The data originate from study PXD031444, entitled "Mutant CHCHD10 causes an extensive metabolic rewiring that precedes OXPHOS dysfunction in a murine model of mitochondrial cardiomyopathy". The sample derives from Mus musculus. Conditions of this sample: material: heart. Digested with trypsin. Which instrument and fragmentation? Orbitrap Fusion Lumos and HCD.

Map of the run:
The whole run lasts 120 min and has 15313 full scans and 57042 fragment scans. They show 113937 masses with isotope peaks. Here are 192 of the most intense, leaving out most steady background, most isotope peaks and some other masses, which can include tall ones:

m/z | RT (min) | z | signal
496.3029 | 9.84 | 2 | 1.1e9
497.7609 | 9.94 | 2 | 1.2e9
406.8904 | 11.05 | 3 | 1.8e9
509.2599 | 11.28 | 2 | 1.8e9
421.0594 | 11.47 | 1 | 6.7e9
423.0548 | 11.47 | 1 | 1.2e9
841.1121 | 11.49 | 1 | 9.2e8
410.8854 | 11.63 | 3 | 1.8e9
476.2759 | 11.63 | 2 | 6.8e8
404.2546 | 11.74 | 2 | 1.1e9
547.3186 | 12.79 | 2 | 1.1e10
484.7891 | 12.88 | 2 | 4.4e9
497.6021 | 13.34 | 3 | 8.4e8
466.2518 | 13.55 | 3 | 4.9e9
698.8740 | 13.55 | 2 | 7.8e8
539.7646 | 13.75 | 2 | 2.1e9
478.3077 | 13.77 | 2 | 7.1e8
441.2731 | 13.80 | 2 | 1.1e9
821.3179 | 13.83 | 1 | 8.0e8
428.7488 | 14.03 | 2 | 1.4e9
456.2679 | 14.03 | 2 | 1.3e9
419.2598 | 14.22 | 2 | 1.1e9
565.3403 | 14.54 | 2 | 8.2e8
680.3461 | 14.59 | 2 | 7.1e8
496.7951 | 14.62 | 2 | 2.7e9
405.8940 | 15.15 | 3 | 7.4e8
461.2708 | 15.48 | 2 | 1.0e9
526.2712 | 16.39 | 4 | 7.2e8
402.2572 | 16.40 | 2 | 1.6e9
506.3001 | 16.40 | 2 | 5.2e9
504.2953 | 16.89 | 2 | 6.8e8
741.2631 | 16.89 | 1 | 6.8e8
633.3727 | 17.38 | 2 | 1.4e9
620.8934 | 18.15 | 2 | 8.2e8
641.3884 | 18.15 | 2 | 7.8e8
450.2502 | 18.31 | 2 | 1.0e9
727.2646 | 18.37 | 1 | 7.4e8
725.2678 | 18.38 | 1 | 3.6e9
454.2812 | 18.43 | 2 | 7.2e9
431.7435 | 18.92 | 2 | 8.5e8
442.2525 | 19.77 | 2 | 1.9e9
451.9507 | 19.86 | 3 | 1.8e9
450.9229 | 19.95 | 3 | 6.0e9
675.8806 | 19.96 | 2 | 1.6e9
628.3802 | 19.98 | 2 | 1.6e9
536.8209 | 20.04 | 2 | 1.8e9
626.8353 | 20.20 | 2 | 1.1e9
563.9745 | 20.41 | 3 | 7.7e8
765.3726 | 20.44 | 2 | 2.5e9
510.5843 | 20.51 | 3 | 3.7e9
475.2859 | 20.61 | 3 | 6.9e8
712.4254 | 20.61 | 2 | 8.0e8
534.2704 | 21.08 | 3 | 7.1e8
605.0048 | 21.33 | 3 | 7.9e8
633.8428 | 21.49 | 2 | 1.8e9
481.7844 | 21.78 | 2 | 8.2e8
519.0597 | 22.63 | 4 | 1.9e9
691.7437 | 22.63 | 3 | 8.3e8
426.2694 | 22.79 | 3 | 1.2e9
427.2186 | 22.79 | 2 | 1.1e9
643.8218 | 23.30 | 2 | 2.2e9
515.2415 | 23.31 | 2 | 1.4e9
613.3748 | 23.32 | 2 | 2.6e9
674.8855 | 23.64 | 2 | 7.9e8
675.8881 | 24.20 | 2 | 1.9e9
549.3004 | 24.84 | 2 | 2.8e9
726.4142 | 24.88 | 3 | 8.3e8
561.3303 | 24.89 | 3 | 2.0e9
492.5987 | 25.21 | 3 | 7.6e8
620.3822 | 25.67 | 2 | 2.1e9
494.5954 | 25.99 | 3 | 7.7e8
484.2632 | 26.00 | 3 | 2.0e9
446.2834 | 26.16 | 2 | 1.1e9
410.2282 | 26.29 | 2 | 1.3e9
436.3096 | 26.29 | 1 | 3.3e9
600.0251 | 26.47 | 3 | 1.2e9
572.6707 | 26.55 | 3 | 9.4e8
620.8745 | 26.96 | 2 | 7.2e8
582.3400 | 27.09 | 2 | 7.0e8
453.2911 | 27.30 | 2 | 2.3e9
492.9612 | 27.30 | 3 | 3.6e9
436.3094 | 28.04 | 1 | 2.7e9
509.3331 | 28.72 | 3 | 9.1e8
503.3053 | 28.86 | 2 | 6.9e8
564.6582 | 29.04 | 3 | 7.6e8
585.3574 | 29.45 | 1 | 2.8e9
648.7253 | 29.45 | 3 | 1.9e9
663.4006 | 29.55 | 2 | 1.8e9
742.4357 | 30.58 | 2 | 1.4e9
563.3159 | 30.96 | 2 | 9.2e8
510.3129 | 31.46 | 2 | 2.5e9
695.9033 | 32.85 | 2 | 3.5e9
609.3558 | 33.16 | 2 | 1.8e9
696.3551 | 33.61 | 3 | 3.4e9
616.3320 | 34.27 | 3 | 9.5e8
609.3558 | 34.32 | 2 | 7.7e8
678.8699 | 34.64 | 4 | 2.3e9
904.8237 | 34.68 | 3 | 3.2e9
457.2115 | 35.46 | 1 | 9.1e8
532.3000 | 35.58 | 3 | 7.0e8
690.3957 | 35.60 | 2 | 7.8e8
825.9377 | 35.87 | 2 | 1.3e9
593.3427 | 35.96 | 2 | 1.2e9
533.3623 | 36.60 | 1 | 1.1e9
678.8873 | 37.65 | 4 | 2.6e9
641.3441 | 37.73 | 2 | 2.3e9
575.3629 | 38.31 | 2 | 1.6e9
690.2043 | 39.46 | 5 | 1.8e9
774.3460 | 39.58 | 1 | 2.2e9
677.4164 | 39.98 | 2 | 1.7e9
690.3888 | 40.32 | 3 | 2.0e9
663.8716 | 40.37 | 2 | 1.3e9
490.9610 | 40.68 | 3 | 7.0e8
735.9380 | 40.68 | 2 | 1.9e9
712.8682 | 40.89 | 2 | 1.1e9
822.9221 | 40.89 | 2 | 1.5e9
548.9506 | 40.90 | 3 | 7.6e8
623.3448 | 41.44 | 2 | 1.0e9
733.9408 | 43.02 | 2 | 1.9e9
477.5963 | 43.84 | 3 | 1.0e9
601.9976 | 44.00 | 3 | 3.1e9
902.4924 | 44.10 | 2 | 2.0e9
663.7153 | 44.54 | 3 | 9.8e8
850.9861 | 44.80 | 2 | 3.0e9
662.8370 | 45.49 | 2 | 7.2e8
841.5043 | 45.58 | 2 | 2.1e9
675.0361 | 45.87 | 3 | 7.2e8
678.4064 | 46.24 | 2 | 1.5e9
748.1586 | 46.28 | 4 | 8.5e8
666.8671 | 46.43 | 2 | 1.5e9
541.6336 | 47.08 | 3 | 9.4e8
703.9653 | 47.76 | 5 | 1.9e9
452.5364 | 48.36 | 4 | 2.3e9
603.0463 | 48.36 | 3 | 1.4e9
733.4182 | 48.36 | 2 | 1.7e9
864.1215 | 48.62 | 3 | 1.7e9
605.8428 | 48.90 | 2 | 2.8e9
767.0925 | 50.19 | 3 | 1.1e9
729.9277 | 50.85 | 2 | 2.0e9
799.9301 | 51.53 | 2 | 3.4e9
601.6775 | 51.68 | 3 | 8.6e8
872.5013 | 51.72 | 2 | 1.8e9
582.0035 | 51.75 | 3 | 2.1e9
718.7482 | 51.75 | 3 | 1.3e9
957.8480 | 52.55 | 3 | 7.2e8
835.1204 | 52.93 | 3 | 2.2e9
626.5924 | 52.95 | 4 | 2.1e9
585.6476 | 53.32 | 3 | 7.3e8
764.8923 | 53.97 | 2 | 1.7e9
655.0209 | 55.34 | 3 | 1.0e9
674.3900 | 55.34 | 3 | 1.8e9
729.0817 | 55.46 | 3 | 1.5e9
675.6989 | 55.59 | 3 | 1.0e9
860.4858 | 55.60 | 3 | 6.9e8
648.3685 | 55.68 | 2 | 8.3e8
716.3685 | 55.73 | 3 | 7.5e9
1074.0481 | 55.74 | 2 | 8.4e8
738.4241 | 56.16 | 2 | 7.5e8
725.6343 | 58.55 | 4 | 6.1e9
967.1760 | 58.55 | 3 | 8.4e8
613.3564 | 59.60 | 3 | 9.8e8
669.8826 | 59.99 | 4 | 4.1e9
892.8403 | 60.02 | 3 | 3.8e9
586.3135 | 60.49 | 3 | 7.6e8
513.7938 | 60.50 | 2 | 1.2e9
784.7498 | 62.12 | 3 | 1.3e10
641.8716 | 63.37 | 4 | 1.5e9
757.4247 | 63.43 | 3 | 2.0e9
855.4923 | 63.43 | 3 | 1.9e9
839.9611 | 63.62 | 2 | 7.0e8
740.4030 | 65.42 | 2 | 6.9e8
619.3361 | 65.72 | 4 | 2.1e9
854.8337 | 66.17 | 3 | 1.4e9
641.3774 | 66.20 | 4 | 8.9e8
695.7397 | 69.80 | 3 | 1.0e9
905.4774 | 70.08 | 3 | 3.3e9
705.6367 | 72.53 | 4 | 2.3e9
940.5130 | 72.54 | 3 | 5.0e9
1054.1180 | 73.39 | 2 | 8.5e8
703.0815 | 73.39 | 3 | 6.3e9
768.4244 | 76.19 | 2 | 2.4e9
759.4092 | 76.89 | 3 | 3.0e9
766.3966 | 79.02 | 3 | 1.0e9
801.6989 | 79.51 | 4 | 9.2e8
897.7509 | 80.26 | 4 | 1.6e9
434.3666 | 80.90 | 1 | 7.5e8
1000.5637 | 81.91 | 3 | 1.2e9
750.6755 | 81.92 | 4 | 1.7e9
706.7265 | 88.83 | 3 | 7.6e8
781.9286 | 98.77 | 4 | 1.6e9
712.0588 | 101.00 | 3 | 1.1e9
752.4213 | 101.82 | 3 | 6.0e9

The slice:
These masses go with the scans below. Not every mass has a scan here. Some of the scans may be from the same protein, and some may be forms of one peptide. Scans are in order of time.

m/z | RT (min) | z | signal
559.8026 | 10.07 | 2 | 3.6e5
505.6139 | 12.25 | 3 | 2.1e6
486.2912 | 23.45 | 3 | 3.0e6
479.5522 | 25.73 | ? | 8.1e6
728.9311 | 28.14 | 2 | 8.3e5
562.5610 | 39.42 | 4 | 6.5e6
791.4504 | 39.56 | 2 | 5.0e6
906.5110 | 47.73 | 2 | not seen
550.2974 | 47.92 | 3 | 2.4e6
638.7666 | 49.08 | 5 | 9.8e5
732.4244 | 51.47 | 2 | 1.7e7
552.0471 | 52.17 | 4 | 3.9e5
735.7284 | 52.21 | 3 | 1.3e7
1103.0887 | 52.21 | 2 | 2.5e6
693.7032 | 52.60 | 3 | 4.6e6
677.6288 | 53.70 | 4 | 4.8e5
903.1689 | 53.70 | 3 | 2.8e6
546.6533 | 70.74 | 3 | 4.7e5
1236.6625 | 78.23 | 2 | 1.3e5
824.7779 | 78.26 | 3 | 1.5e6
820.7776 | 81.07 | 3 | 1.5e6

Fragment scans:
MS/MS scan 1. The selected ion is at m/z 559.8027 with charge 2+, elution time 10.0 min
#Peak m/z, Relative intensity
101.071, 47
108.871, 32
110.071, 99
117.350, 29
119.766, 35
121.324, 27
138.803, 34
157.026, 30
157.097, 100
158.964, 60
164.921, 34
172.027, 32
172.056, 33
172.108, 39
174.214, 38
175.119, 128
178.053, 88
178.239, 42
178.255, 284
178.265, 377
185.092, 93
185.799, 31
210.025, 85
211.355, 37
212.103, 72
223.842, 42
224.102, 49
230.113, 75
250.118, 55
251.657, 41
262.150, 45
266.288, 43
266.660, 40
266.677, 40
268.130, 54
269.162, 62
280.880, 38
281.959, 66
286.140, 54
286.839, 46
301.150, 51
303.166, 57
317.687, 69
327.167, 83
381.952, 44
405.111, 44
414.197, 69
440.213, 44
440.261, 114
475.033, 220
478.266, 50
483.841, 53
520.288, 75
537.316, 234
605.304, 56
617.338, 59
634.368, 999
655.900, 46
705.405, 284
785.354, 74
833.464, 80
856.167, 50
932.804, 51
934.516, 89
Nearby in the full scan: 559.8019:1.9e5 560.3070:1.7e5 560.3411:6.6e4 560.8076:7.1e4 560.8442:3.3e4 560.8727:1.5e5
Fragment assignments: [(101.071, "imm. Q"), (157.097, "a2+"), (175.119, "y1+"), (185.092, "b2+"), (212.103, "TQ-H2O internal"), (230.113, "TQ internal"), (268.130, "b3-H2O+"), (269.162, "y5++"), (286.140, "b3+"), (301.150, "TQA internal"), (317.687, "y6++"), (327.167, "PTQ internal"), (414.197, "b4+"), (440.261, "y4+"), (520.288, "y5-NH3+"), (537.316, "y5+"), (617.338, "y6-NH3+"), (634.368, "y6+"), (705.405, "y7+"), (833.464, "y8+"), (934.516, "y9+")]
Call: SPTQAPPPPAR (0.99)

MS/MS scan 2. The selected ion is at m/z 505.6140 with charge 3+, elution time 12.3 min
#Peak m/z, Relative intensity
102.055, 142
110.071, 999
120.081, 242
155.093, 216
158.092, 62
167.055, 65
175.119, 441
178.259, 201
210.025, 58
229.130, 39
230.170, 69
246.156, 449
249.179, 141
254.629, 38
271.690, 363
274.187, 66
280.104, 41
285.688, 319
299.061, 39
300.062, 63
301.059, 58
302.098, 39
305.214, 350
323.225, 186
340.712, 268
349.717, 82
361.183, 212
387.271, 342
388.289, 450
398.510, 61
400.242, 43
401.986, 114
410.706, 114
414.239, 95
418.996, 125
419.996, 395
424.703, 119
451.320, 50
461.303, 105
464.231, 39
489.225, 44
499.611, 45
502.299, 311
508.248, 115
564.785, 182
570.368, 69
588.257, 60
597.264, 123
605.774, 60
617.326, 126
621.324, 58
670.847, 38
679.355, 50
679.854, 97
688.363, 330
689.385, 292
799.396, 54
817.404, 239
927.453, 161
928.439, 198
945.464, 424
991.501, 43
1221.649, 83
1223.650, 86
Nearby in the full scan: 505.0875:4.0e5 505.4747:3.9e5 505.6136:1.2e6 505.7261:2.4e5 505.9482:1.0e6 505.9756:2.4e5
Fragment assignments: [(110.071, "imm. H"), (158.092, "y1-NH3+"), (175.119, "y1+"), (274.187, "y2+"), (305.214, "cleaved tag"), (387.271, "y3+"), (499.611, "parent-H2O+++"), (502.299, "y4+"), (564.785, "b6++"), (617.326, "y5+"), (621.324, "b7++")]
Call: [+304.2071]-HHRYDDLVR (0.90)

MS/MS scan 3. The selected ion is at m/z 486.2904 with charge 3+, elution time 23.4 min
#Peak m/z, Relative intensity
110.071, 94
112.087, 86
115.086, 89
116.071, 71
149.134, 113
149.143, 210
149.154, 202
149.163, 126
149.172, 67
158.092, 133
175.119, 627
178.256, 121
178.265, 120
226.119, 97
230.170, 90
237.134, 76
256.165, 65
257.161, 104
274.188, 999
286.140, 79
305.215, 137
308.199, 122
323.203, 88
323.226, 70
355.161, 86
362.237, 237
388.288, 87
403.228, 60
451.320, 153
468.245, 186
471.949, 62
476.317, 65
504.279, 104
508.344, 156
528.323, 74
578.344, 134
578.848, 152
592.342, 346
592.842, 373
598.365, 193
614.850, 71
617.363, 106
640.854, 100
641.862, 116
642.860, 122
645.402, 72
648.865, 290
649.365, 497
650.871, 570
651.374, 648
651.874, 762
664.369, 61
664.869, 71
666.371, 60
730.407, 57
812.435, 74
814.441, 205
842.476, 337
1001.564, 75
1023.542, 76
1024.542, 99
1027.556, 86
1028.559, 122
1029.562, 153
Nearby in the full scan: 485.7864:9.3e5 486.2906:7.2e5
Fragment assignments: [(112.087, "imm. R-NH3"), (158.092, "y1-NH3+"), (175.119, "y1+"), (257.161, "y2-NH3+"), (274.188, "y2+"), (305.215, "cleaved tag"), (308.199, "b3++"), (362.237, "b1+"), (403.228, "y3+"), (504.279, "y4+"), (592.342, "b8++"), (592.842, "b8++ 13C"), (598.365, "b3-NH3+"), (617.363, "y5+"), (842.476, "y7+")]
Call: [+304.2071]-GPRPQLTEVR (0.99)

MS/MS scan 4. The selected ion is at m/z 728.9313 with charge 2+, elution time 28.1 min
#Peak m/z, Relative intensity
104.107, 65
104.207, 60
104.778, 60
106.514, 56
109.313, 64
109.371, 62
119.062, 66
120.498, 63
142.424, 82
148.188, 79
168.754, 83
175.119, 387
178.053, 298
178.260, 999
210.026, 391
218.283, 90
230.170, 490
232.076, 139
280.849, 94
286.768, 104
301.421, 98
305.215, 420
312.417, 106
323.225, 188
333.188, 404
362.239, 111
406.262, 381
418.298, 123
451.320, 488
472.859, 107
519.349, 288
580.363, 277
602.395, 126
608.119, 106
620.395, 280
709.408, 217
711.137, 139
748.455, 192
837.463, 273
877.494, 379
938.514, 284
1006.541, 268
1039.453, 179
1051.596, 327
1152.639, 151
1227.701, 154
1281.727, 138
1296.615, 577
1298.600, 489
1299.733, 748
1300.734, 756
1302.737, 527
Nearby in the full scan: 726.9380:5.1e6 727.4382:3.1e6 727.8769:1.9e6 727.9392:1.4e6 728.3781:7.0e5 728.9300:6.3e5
Fragment assignments: [(305.215, "cleaved tag"), (406.262, "b1+"), (451.320, "y1+"), (519.349, "b2+"), (580.363, "y2+"), (620.395, "b3+"), (709.408, "y3+"), (748.455, "b4+"), (837.463, "y4+"), (877.494, "b5+"), (938.514, "y5+"), (1006.541, "b6+"), (1051.596, "y6+")]
Call: [+304.2071]-TLTQEEK[+304.2071] (0.99)

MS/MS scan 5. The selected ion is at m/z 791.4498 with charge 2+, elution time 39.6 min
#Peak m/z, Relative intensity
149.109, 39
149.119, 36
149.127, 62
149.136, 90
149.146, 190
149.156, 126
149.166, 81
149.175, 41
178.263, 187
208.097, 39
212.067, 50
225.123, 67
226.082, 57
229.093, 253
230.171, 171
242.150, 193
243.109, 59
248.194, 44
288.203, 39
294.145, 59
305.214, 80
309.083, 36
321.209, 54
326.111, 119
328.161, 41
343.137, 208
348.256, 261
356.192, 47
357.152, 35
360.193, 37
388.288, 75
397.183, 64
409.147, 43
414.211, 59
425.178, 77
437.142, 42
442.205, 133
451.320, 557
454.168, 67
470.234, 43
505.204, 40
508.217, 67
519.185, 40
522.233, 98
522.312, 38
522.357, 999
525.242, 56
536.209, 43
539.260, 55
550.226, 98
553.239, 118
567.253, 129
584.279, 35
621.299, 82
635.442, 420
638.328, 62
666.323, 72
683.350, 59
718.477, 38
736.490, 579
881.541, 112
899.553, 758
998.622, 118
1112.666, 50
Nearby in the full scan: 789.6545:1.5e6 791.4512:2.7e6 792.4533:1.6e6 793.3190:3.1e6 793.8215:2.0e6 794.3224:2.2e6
Fragment assignments: [(225.123, "b2-NH3+"), (229.093, "NN internal"), (242.150, "b2+"), (243.109, "QN internal"), (305.214, "cleaved tag"), (328.161, "NNV internal"), (343.137, "NNN internal"), (356.192, "b3+"), (357.152, "QNN internal"), (442.205, "NNNV internal"), (451.320, "y1+"), (470.234, "b4+"), (522.357, "y2+"), (567.253, "b5-NH3+"), (584.279, "b5+"), (635.442, "y3+"), (666.323, "b6-NH3+"), (683.350, "b6+"), (718.477, "y4-H2O+"), (736.490, "y4+"), (881.541, "y5-H2O+"), (899.553, "y5+"), (998.622, "y6+"), (1112.666, "y7+")]
Call: LQNNNVYTIAK[+304.2071] (0.99)

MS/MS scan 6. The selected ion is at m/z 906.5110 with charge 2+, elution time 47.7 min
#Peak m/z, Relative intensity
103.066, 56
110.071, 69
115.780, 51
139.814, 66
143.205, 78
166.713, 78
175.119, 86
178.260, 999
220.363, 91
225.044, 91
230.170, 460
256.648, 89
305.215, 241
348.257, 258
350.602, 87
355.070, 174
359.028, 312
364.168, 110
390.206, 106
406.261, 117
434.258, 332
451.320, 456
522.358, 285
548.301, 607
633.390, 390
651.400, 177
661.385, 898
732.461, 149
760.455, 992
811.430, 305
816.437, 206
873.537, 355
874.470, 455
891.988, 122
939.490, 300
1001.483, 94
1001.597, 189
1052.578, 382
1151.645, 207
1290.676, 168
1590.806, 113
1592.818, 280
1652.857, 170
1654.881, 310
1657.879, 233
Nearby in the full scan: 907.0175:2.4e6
Fragment assignments: [(305.215, "cleaved tag"), (406.261, "a1+"), (434.258, "b1+"), (451.320, "y1+"), (522.358, "y2+"), (548.301, "b2+"), (633.390, "a3+"), (651.400, "y3+"), (661.385, "b3+"), (732.461, "a4+"), (760.455, "b4+"), (811.430, "y4+"), (873.537, "b5+"), (939.490, "y5+"), (1001.597, "b6+"), (1052.578, "y6+"), (1151.645, "y7+"), (1290.676, "b8+")]
Call: [+304.2071]-ENIVIQC[+57.0215]EAK[+304.2071] (0.99)

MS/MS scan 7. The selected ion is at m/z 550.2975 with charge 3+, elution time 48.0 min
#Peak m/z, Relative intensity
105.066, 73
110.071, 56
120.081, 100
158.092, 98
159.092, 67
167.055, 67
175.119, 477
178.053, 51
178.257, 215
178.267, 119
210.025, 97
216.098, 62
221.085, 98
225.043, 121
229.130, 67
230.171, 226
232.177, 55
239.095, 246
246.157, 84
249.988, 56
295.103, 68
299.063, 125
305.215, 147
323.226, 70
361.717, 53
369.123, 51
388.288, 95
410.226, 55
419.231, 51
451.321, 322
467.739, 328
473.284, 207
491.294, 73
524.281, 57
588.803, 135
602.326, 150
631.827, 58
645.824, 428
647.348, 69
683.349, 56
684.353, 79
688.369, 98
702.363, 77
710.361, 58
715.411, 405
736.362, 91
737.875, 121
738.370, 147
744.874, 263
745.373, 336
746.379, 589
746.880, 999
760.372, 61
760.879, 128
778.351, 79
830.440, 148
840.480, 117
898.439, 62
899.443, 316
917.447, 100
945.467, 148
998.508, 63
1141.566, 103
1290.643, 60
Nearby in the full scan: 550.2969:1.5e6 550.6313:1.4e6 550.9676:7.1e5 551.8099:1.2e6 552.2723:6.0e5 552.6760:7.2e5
Fragment assignments: [(158.092, "y1-NH3+"), (159.092, "imm. W"), (175.119, "y1+"), (229.130, "y2-NH3+"), (246.157, "y2+"), (305.215, "cleaved tag"), (410.226, "b4++"), (467.739, "b5++"), (473.284, "y4+"), (491.294, "b1+"), (524.281, "b6++"), (588.803, "b7++"), (602.326, "y5+"), (645.824, "b8++"), (702.363, "b9++"), (715.411, "y6+"), (830.440, "y7+"), (917.447, "b5-NH3+"), (945.467, "y8+"), (1141.566, "y10-NH3+"), (1290.643, "b8+")]
Call: [+304.2071]-WGRDDIENIAR (0.99)

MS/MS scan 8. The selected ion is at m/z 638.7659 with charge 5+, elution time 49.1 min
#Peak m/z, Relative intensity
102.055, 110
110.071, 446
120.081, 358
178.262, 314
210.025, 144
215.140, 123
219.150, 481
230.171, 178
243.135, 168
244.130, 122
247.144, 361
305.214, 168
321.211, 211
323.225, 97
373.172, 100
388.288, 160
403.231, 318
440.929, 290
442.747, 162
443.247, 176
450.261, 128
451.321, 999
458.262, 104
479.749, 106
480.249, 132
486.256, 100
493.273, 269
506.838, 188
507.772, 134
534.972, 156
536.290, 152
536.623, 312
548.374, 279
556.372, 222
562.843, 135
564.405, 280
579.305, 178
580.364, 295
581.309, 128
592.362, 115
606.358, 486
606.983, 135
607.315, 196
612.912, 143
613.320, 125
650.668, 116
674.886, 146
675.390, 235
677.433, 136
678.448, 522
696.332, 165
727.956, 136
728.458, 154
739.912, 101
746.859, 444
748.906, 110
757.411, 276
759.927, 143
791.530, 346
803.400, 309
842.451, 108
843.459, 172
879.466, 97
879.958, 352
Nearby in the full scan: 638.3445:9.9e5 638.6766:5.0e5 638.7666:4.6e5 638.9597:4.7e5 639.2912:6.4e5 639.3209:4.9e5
Fragment assignments: [(102.055, "imm. E"), (110.071, "imm. H"), (305.214, "cleaved tag"), (443.247, "TELV internal"), (450.261, "b10+++"), (451.321, "y1+"), (493.273, "b11+++"), (506.838, "y3++"), (536.290, "b12+++"), (556.372, "y4++"), (562.843, "b8++"), (579.305, "b13+++"), (580.364, "y2+"), (606.358, "b9++"), (612.912, "y5++"), (674.886, "b10++"), (675.390, "b10++ 13C"), (677.433, "y6++"), (727.956, "y7++"), (728.458, "y7++ 13C")]
Call: [+304.2071]-RLPVPEAGSHEEETELVK[+304.2071]EK[+304.2071] (0.99)

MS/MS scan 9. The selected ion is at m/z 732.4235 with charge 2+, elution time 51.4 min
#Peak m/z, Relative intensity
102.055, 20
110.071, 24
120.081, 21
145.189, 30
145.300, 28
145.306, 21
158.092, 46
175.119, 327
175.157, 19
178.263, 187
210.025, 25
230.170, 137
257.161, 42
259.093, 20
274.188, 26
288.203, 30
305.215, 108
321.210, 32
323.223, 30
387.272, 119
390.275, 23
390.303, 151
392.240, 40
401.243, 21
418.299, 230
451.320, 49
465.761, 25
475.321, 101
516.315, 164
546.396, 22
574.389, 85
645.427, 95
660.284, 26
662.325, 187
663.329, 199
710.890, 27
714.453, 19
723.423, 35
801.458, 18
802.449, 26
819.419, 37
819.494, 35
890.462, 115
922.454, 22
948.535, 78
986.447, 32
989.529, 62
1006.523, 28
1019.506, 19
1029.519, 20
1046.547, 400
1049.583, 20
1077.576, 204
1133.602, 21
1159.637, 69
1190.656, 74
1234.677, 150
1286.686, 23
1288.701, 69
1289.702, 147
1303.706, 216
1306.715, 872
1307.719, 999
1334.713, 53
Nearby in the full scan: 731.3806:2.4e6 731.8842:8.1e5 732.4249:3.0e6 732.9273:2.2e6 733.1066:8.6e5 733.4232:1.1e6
Fragment assignments: [(102.055, "imm. E"), (158.092, "y1-NH3+"), (175.119, "y1+"), (257.161, "y2-NH3+"), (274.188, "y2+"), (305.215, "cleaved tag"), (387.272, "y3+"), (390.303, "a1+"), (418.299, "b1+"), (475.321, "b2+"), (516.315, "y4+"), (546.396, "a3+"), (574.389, "b3+"), (645.427, "b4+"), (714.453, "b5-H2O+"), (723.423, "parent-H2O++"), (819.419, "y7+"), (819.494, "b6+"), (890.462, "y8+"), (948.535, "b7+"), (989.529, "y9+"), (1029.519, "y10-NH3+"), (1046.547, "y10+"), (1049.583, "a8+"), (1077.576, "b8+"), (1190.656, "b9+")]
Call: [+304.2071]-IGVASSEELVR (0.99)

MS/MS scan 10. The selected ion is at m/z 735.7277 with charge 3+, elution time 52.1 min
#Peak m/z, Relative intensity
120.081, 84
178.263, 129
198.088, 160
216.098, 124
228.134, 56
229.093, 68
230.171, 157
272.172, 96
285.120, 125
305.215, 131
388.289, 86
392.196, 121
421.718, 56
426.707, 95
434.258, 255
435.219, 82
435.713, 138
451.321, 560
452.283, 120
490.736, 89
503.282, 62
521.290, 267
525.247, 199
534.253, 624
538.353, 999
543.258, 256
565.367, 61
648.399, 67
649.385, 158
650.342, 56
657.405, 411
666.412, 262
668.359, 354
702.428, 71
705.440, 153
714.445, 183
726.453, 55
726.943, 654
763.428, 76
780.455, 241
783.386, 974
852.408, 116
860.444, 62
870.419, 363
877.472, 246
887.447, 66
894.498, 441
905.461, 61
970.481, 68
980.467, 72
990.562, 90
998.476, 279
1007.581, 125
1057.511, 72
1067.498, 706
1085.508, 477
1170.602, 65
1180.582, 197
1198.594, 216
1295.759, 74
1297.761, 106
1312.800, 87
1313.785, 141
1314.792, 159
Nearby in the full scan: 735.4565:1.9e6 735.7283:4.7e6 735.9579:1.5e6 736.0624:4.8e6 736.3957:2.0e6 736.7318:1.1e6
Fragment assignments: [(120.081, "imm. F"), (198.088, "SQ-H2O internal"), (216.098, "SQ internal"), (228.134, "IN internal"), (229.093, "NN internal"), (305.215, "cleaved tag"), (434.258, "b1+"), (451.321, "y1+"), (503.282, "b2-H2O+"), (521.290, "b2+"), (538.353, "y2+"), (648.399, "y3-H2O+"), (649.385, "y3-NH3+"), (650.342, "b3-H2O+"), (666.412, "y3+"), (668.359, "b3+"), (763.428, "y4-NH3+"), (780.455, "y4+"), (783.386, "b4+"), (852.408, "b5-H2O+"), (870.419, "b5+"), (877.472, "y5-NH3+"), (894.498, "y5+"), (970.481, "a6+"), (980.467, "b6-H2O+"), (990.562, "y6-NH3+"), (998.476, "b6+"), (1007.581, "y6+"), (1057.511, "a7+"), (1067.498, "b7-H2O+"), (1085.508, "b7+"), (1170.602, "a8+"), (1180.582, "b8-H2O+"), (1198.594, "b8+")]
Call: [+304.2071]-ESFDSQSLINNQSK[+304.2071] (0.99)

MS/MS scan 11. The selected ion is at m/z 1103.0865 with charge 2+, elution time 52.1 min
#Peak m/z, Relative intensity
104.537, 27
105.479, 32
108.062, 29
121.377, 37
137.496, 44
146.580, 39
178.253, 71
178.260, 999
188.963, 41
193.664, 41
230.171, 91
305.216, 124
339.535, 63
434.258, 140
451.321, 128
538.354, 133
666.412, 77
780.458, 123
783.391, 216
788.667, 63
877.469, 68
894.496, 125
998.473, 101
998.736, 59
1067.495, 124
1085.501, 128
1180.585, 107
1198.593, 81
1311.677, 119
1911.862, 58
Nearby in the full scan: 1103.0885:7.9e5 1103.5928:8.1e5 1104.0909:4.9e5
The same neutral mass as scan 10, at another charge and at about the same time. Recurring here: that scan's b6+, b7+, b8+, y1+, y2+, y3+, y4+ and y5+.
Fragment assignments: [(305.216, "cleaved tag"), (434.258, "b1+"), (451.321, "y1+"), (538.354, "y2+"), (666.412, "y3+"), (780.458, "y4+"), (783.391, "b4+"), (877.469, "y5-NH3+"), (894.496, "y5+"), (998.473, "b6+"), (1067.495, "b7-H2O+"), (1085.501, "b7+"), (1180.585, "b8-H2O+"), (1198.593, "b8+"), (1311.677, "b9+")]
Call: [+304.2071]-ESFDSQSLINNQSK[+304.2071] (0.99)

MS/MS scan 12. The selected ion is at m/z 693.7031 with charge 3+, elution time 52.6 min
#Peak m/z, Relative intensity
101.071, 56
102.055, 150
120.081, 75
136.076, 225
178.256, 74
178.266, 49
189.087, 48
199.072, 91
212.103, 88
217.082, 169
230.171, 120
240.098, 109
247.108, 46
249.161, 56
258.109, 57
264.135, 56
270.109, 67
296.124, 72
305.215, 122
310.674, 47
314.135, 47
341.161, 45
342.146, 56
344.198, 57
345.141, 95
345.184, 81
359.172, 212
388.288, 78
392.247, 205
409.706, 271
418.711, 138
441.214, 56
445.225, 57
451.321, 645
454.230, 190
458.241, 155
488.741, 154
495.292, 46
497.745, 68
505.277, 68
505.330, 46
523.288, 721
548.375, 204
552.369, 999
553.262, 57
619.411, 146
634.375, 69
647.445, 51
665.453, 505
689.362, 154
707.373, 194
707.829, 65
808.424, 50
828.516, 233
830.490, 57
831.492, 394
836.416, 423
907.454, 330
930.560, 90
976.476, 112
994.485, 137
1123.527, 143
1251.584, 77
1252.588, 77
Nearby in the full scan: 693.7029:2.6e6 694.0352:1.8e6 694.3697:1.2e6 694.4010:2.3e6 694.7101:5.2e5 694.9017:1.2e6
Fragment assignments: [(101.071, "imm. Q"), (102.055, "imm. E"), (136.076, "imm. Y"), (189.087, "SE-CO internal"), (199.072, "SE-H2O internal"), (217.082, "SE internal"), (240.098, "EQ-H2O internal"), (258.109, "EQ internal"), (296.124, "PSE-H2O internal"), (305.215, "cleaved tag"), (314.135, "PSE internal"), (345.141, "SEQ internal"), (392.247, "b1+"), (451.321, "y1+"), (495.292, "a2+"), (505.277, "b2-H2O+"), (523.288, "b2+"), (552.369, "y2+"), (647.445, "y3-H2O+"), (665.453, "y3+"), (689.362, "b4-H2O+"), (707.373, "b4+"), (808.424, "a5+"), (828.516, "y4+"), (836.416, "b5+"), (907.454, "b6+"), (976.476, "b7-H2O+"), (994.485, "b7+"), (1123.527, "b8+"), (1251.584, "b9+"), (1252.588, "b9+ 13C")]
Call: [+304.2071]-SMPSEASEQYLTK[+304.2071] (0.99)

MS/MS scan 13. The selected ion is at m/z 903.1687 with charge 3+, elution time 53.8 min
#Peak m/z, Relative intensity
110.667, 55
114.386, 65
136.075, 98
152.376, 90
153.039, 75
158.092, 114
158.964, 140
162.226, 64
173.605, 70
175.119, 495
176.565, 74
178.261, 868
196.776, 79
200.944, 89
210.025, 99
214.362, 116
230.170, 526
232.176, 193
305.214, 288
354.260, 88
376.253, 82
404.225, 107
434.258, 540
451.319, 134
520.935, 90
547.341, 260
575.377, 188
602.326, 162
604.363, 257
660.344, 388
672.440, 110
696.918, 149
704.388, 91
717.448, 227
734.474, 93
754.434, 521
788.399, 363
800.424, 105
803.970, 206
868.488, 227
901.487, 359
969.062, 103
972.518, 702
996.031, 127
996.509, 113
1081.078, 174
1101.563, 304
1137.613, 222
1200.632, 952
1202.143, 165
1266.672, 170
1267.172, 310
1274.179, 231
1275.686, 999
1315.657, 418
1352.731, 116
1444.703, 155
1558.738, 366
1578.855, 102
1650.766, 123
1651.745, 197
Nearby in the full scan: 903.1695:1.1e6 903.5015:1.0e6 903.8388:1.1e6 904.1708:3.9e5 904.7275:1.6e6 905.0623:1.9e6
Fragment assignments: [(158.092, "y1-NH3+"), (175.119, "y1+"), (305.214, "cleaved tag"), (404.225, "y3+"), (434.258, "b1+"), (547.341, "b2+"), (575.377, "b5++"), (604.363, "b3+"), (660.344, "y5+"), (696.918, "b7++"), (717.448, "b4+"), (754.434, "b8++"), (788.399, "y6+"), (803.970, "b9++"), (868.488, "b10++"), (901.487, "y7+"), (972.518, "y8+"), (996.031, "y14++"), (1081.078, "y16++"), (1101.563, "y9+"), (1137.613, "y17++"), (1200.632, "y10+"), (1315.657, "y11+"), (1444.703, "y12+"), (1558.738, "y13+")]
Call: [+304.2071]-ELGLK[+304.2071]NEDVEALQQQQTR (0.99)

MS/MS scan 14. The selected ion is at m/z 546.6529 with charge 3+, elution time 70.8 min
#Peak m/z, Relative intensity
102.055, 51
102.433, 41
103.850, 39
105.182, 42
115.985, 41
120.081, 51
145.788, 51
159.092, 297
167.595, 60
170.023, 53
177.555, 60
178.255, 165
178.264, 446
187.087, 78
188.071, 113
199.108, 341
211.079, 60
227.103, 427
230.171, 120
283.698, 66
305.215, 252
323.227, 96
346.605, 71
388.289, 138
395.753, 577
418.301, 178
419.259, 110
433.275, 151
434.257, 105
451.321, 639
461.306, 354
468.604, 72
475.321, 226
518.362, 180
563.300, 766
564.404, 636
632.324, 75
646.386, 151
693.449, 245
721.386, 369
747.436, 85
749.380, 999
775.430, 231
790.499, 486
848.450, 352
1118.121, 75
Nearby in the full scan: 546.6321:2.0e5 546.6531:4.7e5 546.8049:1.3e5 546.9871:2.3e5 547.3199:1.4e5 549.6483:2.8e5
Fragment assignments: [(102.055, "imm. E"), (159.092, "imm. W"), (199.108, "PE-CO internal"), (227.103, "PE internal"), (305.215, "cleaved tag"), (395.753, "y4++"), (434.257, "b1+"), (451.321, "y1+"), (563.300, "b2+"), (564.404, "y2+"), (693.449, "y3+"), (721.386, "a3+"), (749.380, "b3+"), (790.499, "y4+"), (848.450, "b4+")]
Call: [+304.2071]-EEWVPELK[+304.2071] (0.99)

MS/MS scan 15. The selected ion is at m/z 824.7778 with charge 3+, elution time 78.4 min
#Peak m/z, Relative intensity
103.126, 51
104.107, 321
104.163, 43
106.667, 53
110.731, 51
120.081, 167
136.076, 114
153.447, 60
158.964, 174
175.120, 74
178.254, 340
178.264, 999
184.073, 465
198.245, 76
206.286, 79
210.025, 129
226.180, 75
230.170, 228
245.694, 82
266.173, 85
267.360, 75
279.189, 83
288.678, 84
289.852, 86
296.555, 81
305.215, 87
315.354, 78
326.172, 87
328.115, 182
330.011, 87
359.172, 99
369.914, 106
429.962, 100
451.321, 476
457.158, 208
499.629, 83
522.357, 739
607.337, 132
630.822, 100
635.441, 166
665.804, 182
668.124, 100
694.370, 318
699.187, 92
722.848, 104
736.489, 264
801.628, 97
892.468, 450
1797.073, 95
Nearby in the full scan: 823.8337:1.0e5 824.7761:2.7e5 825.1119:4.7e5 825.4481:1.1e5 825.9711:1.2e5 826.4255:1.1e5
Fragment assignments: [(120.081, "imm. F"), (305.215, "cleaved tag"), (328.115, "PDD internal"), (451.321, "y1+"), (457.158, "PDDE internal"), (522.357, "y2+"), (607.337, "b3+"), (635.441, "y3+"), (694.370, "b4+"), (736.489, "y4+"), (892.468, "b6+")]
Call: [+304.2071]-TSNSPTPDDELFQTLAK[+304.2071] (0.90)

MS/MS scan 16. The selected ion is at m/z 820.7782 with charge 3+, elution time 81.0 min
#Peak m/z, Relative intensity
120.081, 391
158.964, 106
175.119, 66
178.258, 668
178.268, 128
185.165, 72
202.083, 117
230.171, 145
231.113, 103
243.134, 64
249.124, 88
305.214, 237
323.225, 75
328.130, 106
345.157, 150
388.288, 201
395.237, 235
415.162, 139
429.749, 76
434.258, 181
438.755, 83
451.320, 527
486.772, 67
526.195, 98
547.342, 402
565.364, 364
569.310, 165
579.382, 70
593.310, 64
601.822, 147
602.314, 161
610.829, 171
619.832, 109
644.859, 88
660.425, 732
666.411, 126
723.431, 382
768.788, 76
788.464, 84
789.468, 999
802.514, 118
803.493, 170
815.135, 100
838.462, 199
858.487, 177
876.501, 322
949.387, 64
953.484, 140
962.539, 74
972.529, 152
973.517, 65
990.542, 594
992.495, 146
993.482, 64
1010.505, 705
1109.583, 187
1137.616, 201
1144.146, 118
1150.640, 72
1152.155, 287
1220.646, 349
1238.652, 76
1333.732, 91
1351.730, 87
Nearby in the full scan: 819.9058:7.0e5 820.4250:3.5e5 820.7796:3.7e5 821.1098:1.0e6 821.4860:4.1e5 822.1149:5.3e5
Fragment assignments: [(120.081, "imm. F"), (202.083, "SN internal"), (231.113, "FT-H2O internal"), (243.134, "LE internal"), (249.124, "FT internal"), (305.214, "cleaved tag"), (434.258, "b1+"), (451.320, "y1+"), (547.342, "b2+"), (565.364, "y2+"), (660.425, "b3+"), (666.411, "y3+"), (723.431, "y4+"), (789.468, "b4+"), (838.462, "y5+"), (858.487, "b5-H2O+"), (876.501, "b5+"), (953.484, "y6+"), (972.529, "b6-H2O+"), (973.517, "b6-NH3+"), (990.542, "b6+"), (992.495, "y7-H2O+"), (993.482, "y7-NH3+"), (1010.505, "y7+"), (1109.583, "y8+"), (1137.616, "b7+"), (1220.646, "b8-H2O+"), (1238.652, "b8+"), (1333.732, "b9-H2O+"), (1351.730, "b9+")]
Call: [+304.2071]-ELLESNFTLVGDDGTNK[+304.2071] (0.99)

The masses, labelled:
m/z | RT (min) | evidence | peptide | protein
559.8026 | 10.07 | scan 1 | SPTQAPPPPAR | Sorbs2
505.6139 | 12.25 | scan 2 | [+304.2071]-HHRYDDLVR | Cpn1
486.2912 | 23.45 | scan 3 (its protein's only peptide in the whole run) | [+304.2071]-GPRPQLTEVR | Ttc7b (rests on one peptide)
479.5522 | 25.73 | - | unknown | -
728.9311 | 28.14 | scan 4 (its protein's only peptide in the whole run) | [+304.2071]-TLTQEEK[+304.2071] | Trmt11 (rests on one peptide)
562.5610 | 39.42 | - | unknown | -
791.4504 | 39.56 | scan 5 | LQNNNVYTIAK[+304.2071] | Ap2b1
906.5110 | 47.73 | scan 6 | [+304.2071]-ENIVIQC[+57.0215]EAK[+304.2071] | Nrcam
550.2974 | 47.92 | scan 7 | [+304.2071]-WGRDDIENIAR | Smarca5
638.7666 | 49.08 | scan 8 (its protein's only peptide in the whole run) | [+304.2071]-RLPVPEAGSHEEETELVK[+304.2071]EK[+304.2071] | Tor1aip2 (rests on one peptide)
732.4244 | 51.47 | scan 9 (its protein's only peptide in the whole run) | [+304.2071]-IGVASSEELVR | Snap29 (rests on one peptide)
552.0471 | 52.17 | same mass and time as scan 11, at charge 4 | [+304.2071]-ESFDSQSLINNQSK[+304.2071] | Sorbs2
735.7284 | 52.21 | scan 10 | [+304.2071]-ESFDSQSLINNQSK[+304.2071] | Sorbs2
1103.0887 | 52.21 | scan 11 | [+304.2071]-ESFDSQSLINNQSK[+304.2071] | Sorbs2
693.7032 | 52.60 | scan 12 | [+304.2071]-SMPSEASEQYLTK[+304.2071] | Nrcam
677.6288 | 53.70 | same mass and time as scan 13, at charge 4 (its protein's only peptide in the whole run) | [+304.2071]-ELGLK[+304.2071]NEDVEALQQQQTR | Rilpl1 (rests on one peptide)
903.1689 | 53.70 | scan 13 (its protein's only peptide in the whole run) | [+304.2071]-ELGLK[+304.2071]NEDVEALQQQQTR | Rilpl1 (rests on one peptide)
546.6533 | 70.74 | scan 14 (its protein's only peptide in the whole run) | [+304.2071]-EEWVPELK[+304.2071] | Rhoq (or a close relative) (rests on one peptide)
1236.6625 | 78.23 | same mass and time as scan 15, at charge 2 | [+304.2071]-TSNSPTPDDELFQTLAK[+304.2071] | Cpn1
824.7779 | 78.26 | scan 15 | [+304.2071]-TSNSPTPDDELFQTLAK[+304.2071] | Cpn1
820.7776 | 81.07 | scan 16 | [+304.2071]-ELLESNFTLVGDDGTNK[+304.2071] | Ccdc47

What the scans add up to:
- Scans 1, 10 and 11: 2 peptides of Sorbin and SH3 domain containing 2 (Sorbs2, D3Z0N2). These scans cover residues 28-38 and 40-53 of its 57 residues.
- Scans 2 and 15: 2 peptides of Carboxypeptidase N catalytic chain (Cpn1, Q9JJN5). These scans cover residues 25-33 and 240-256 of its 457 residues.
- Scans 6 and 12: 2 peptides of Neuronal cell adhesion molecule (Nrcam, Q810U4). These scans cover residues 56-65 and 724-736 of its 1256 residues.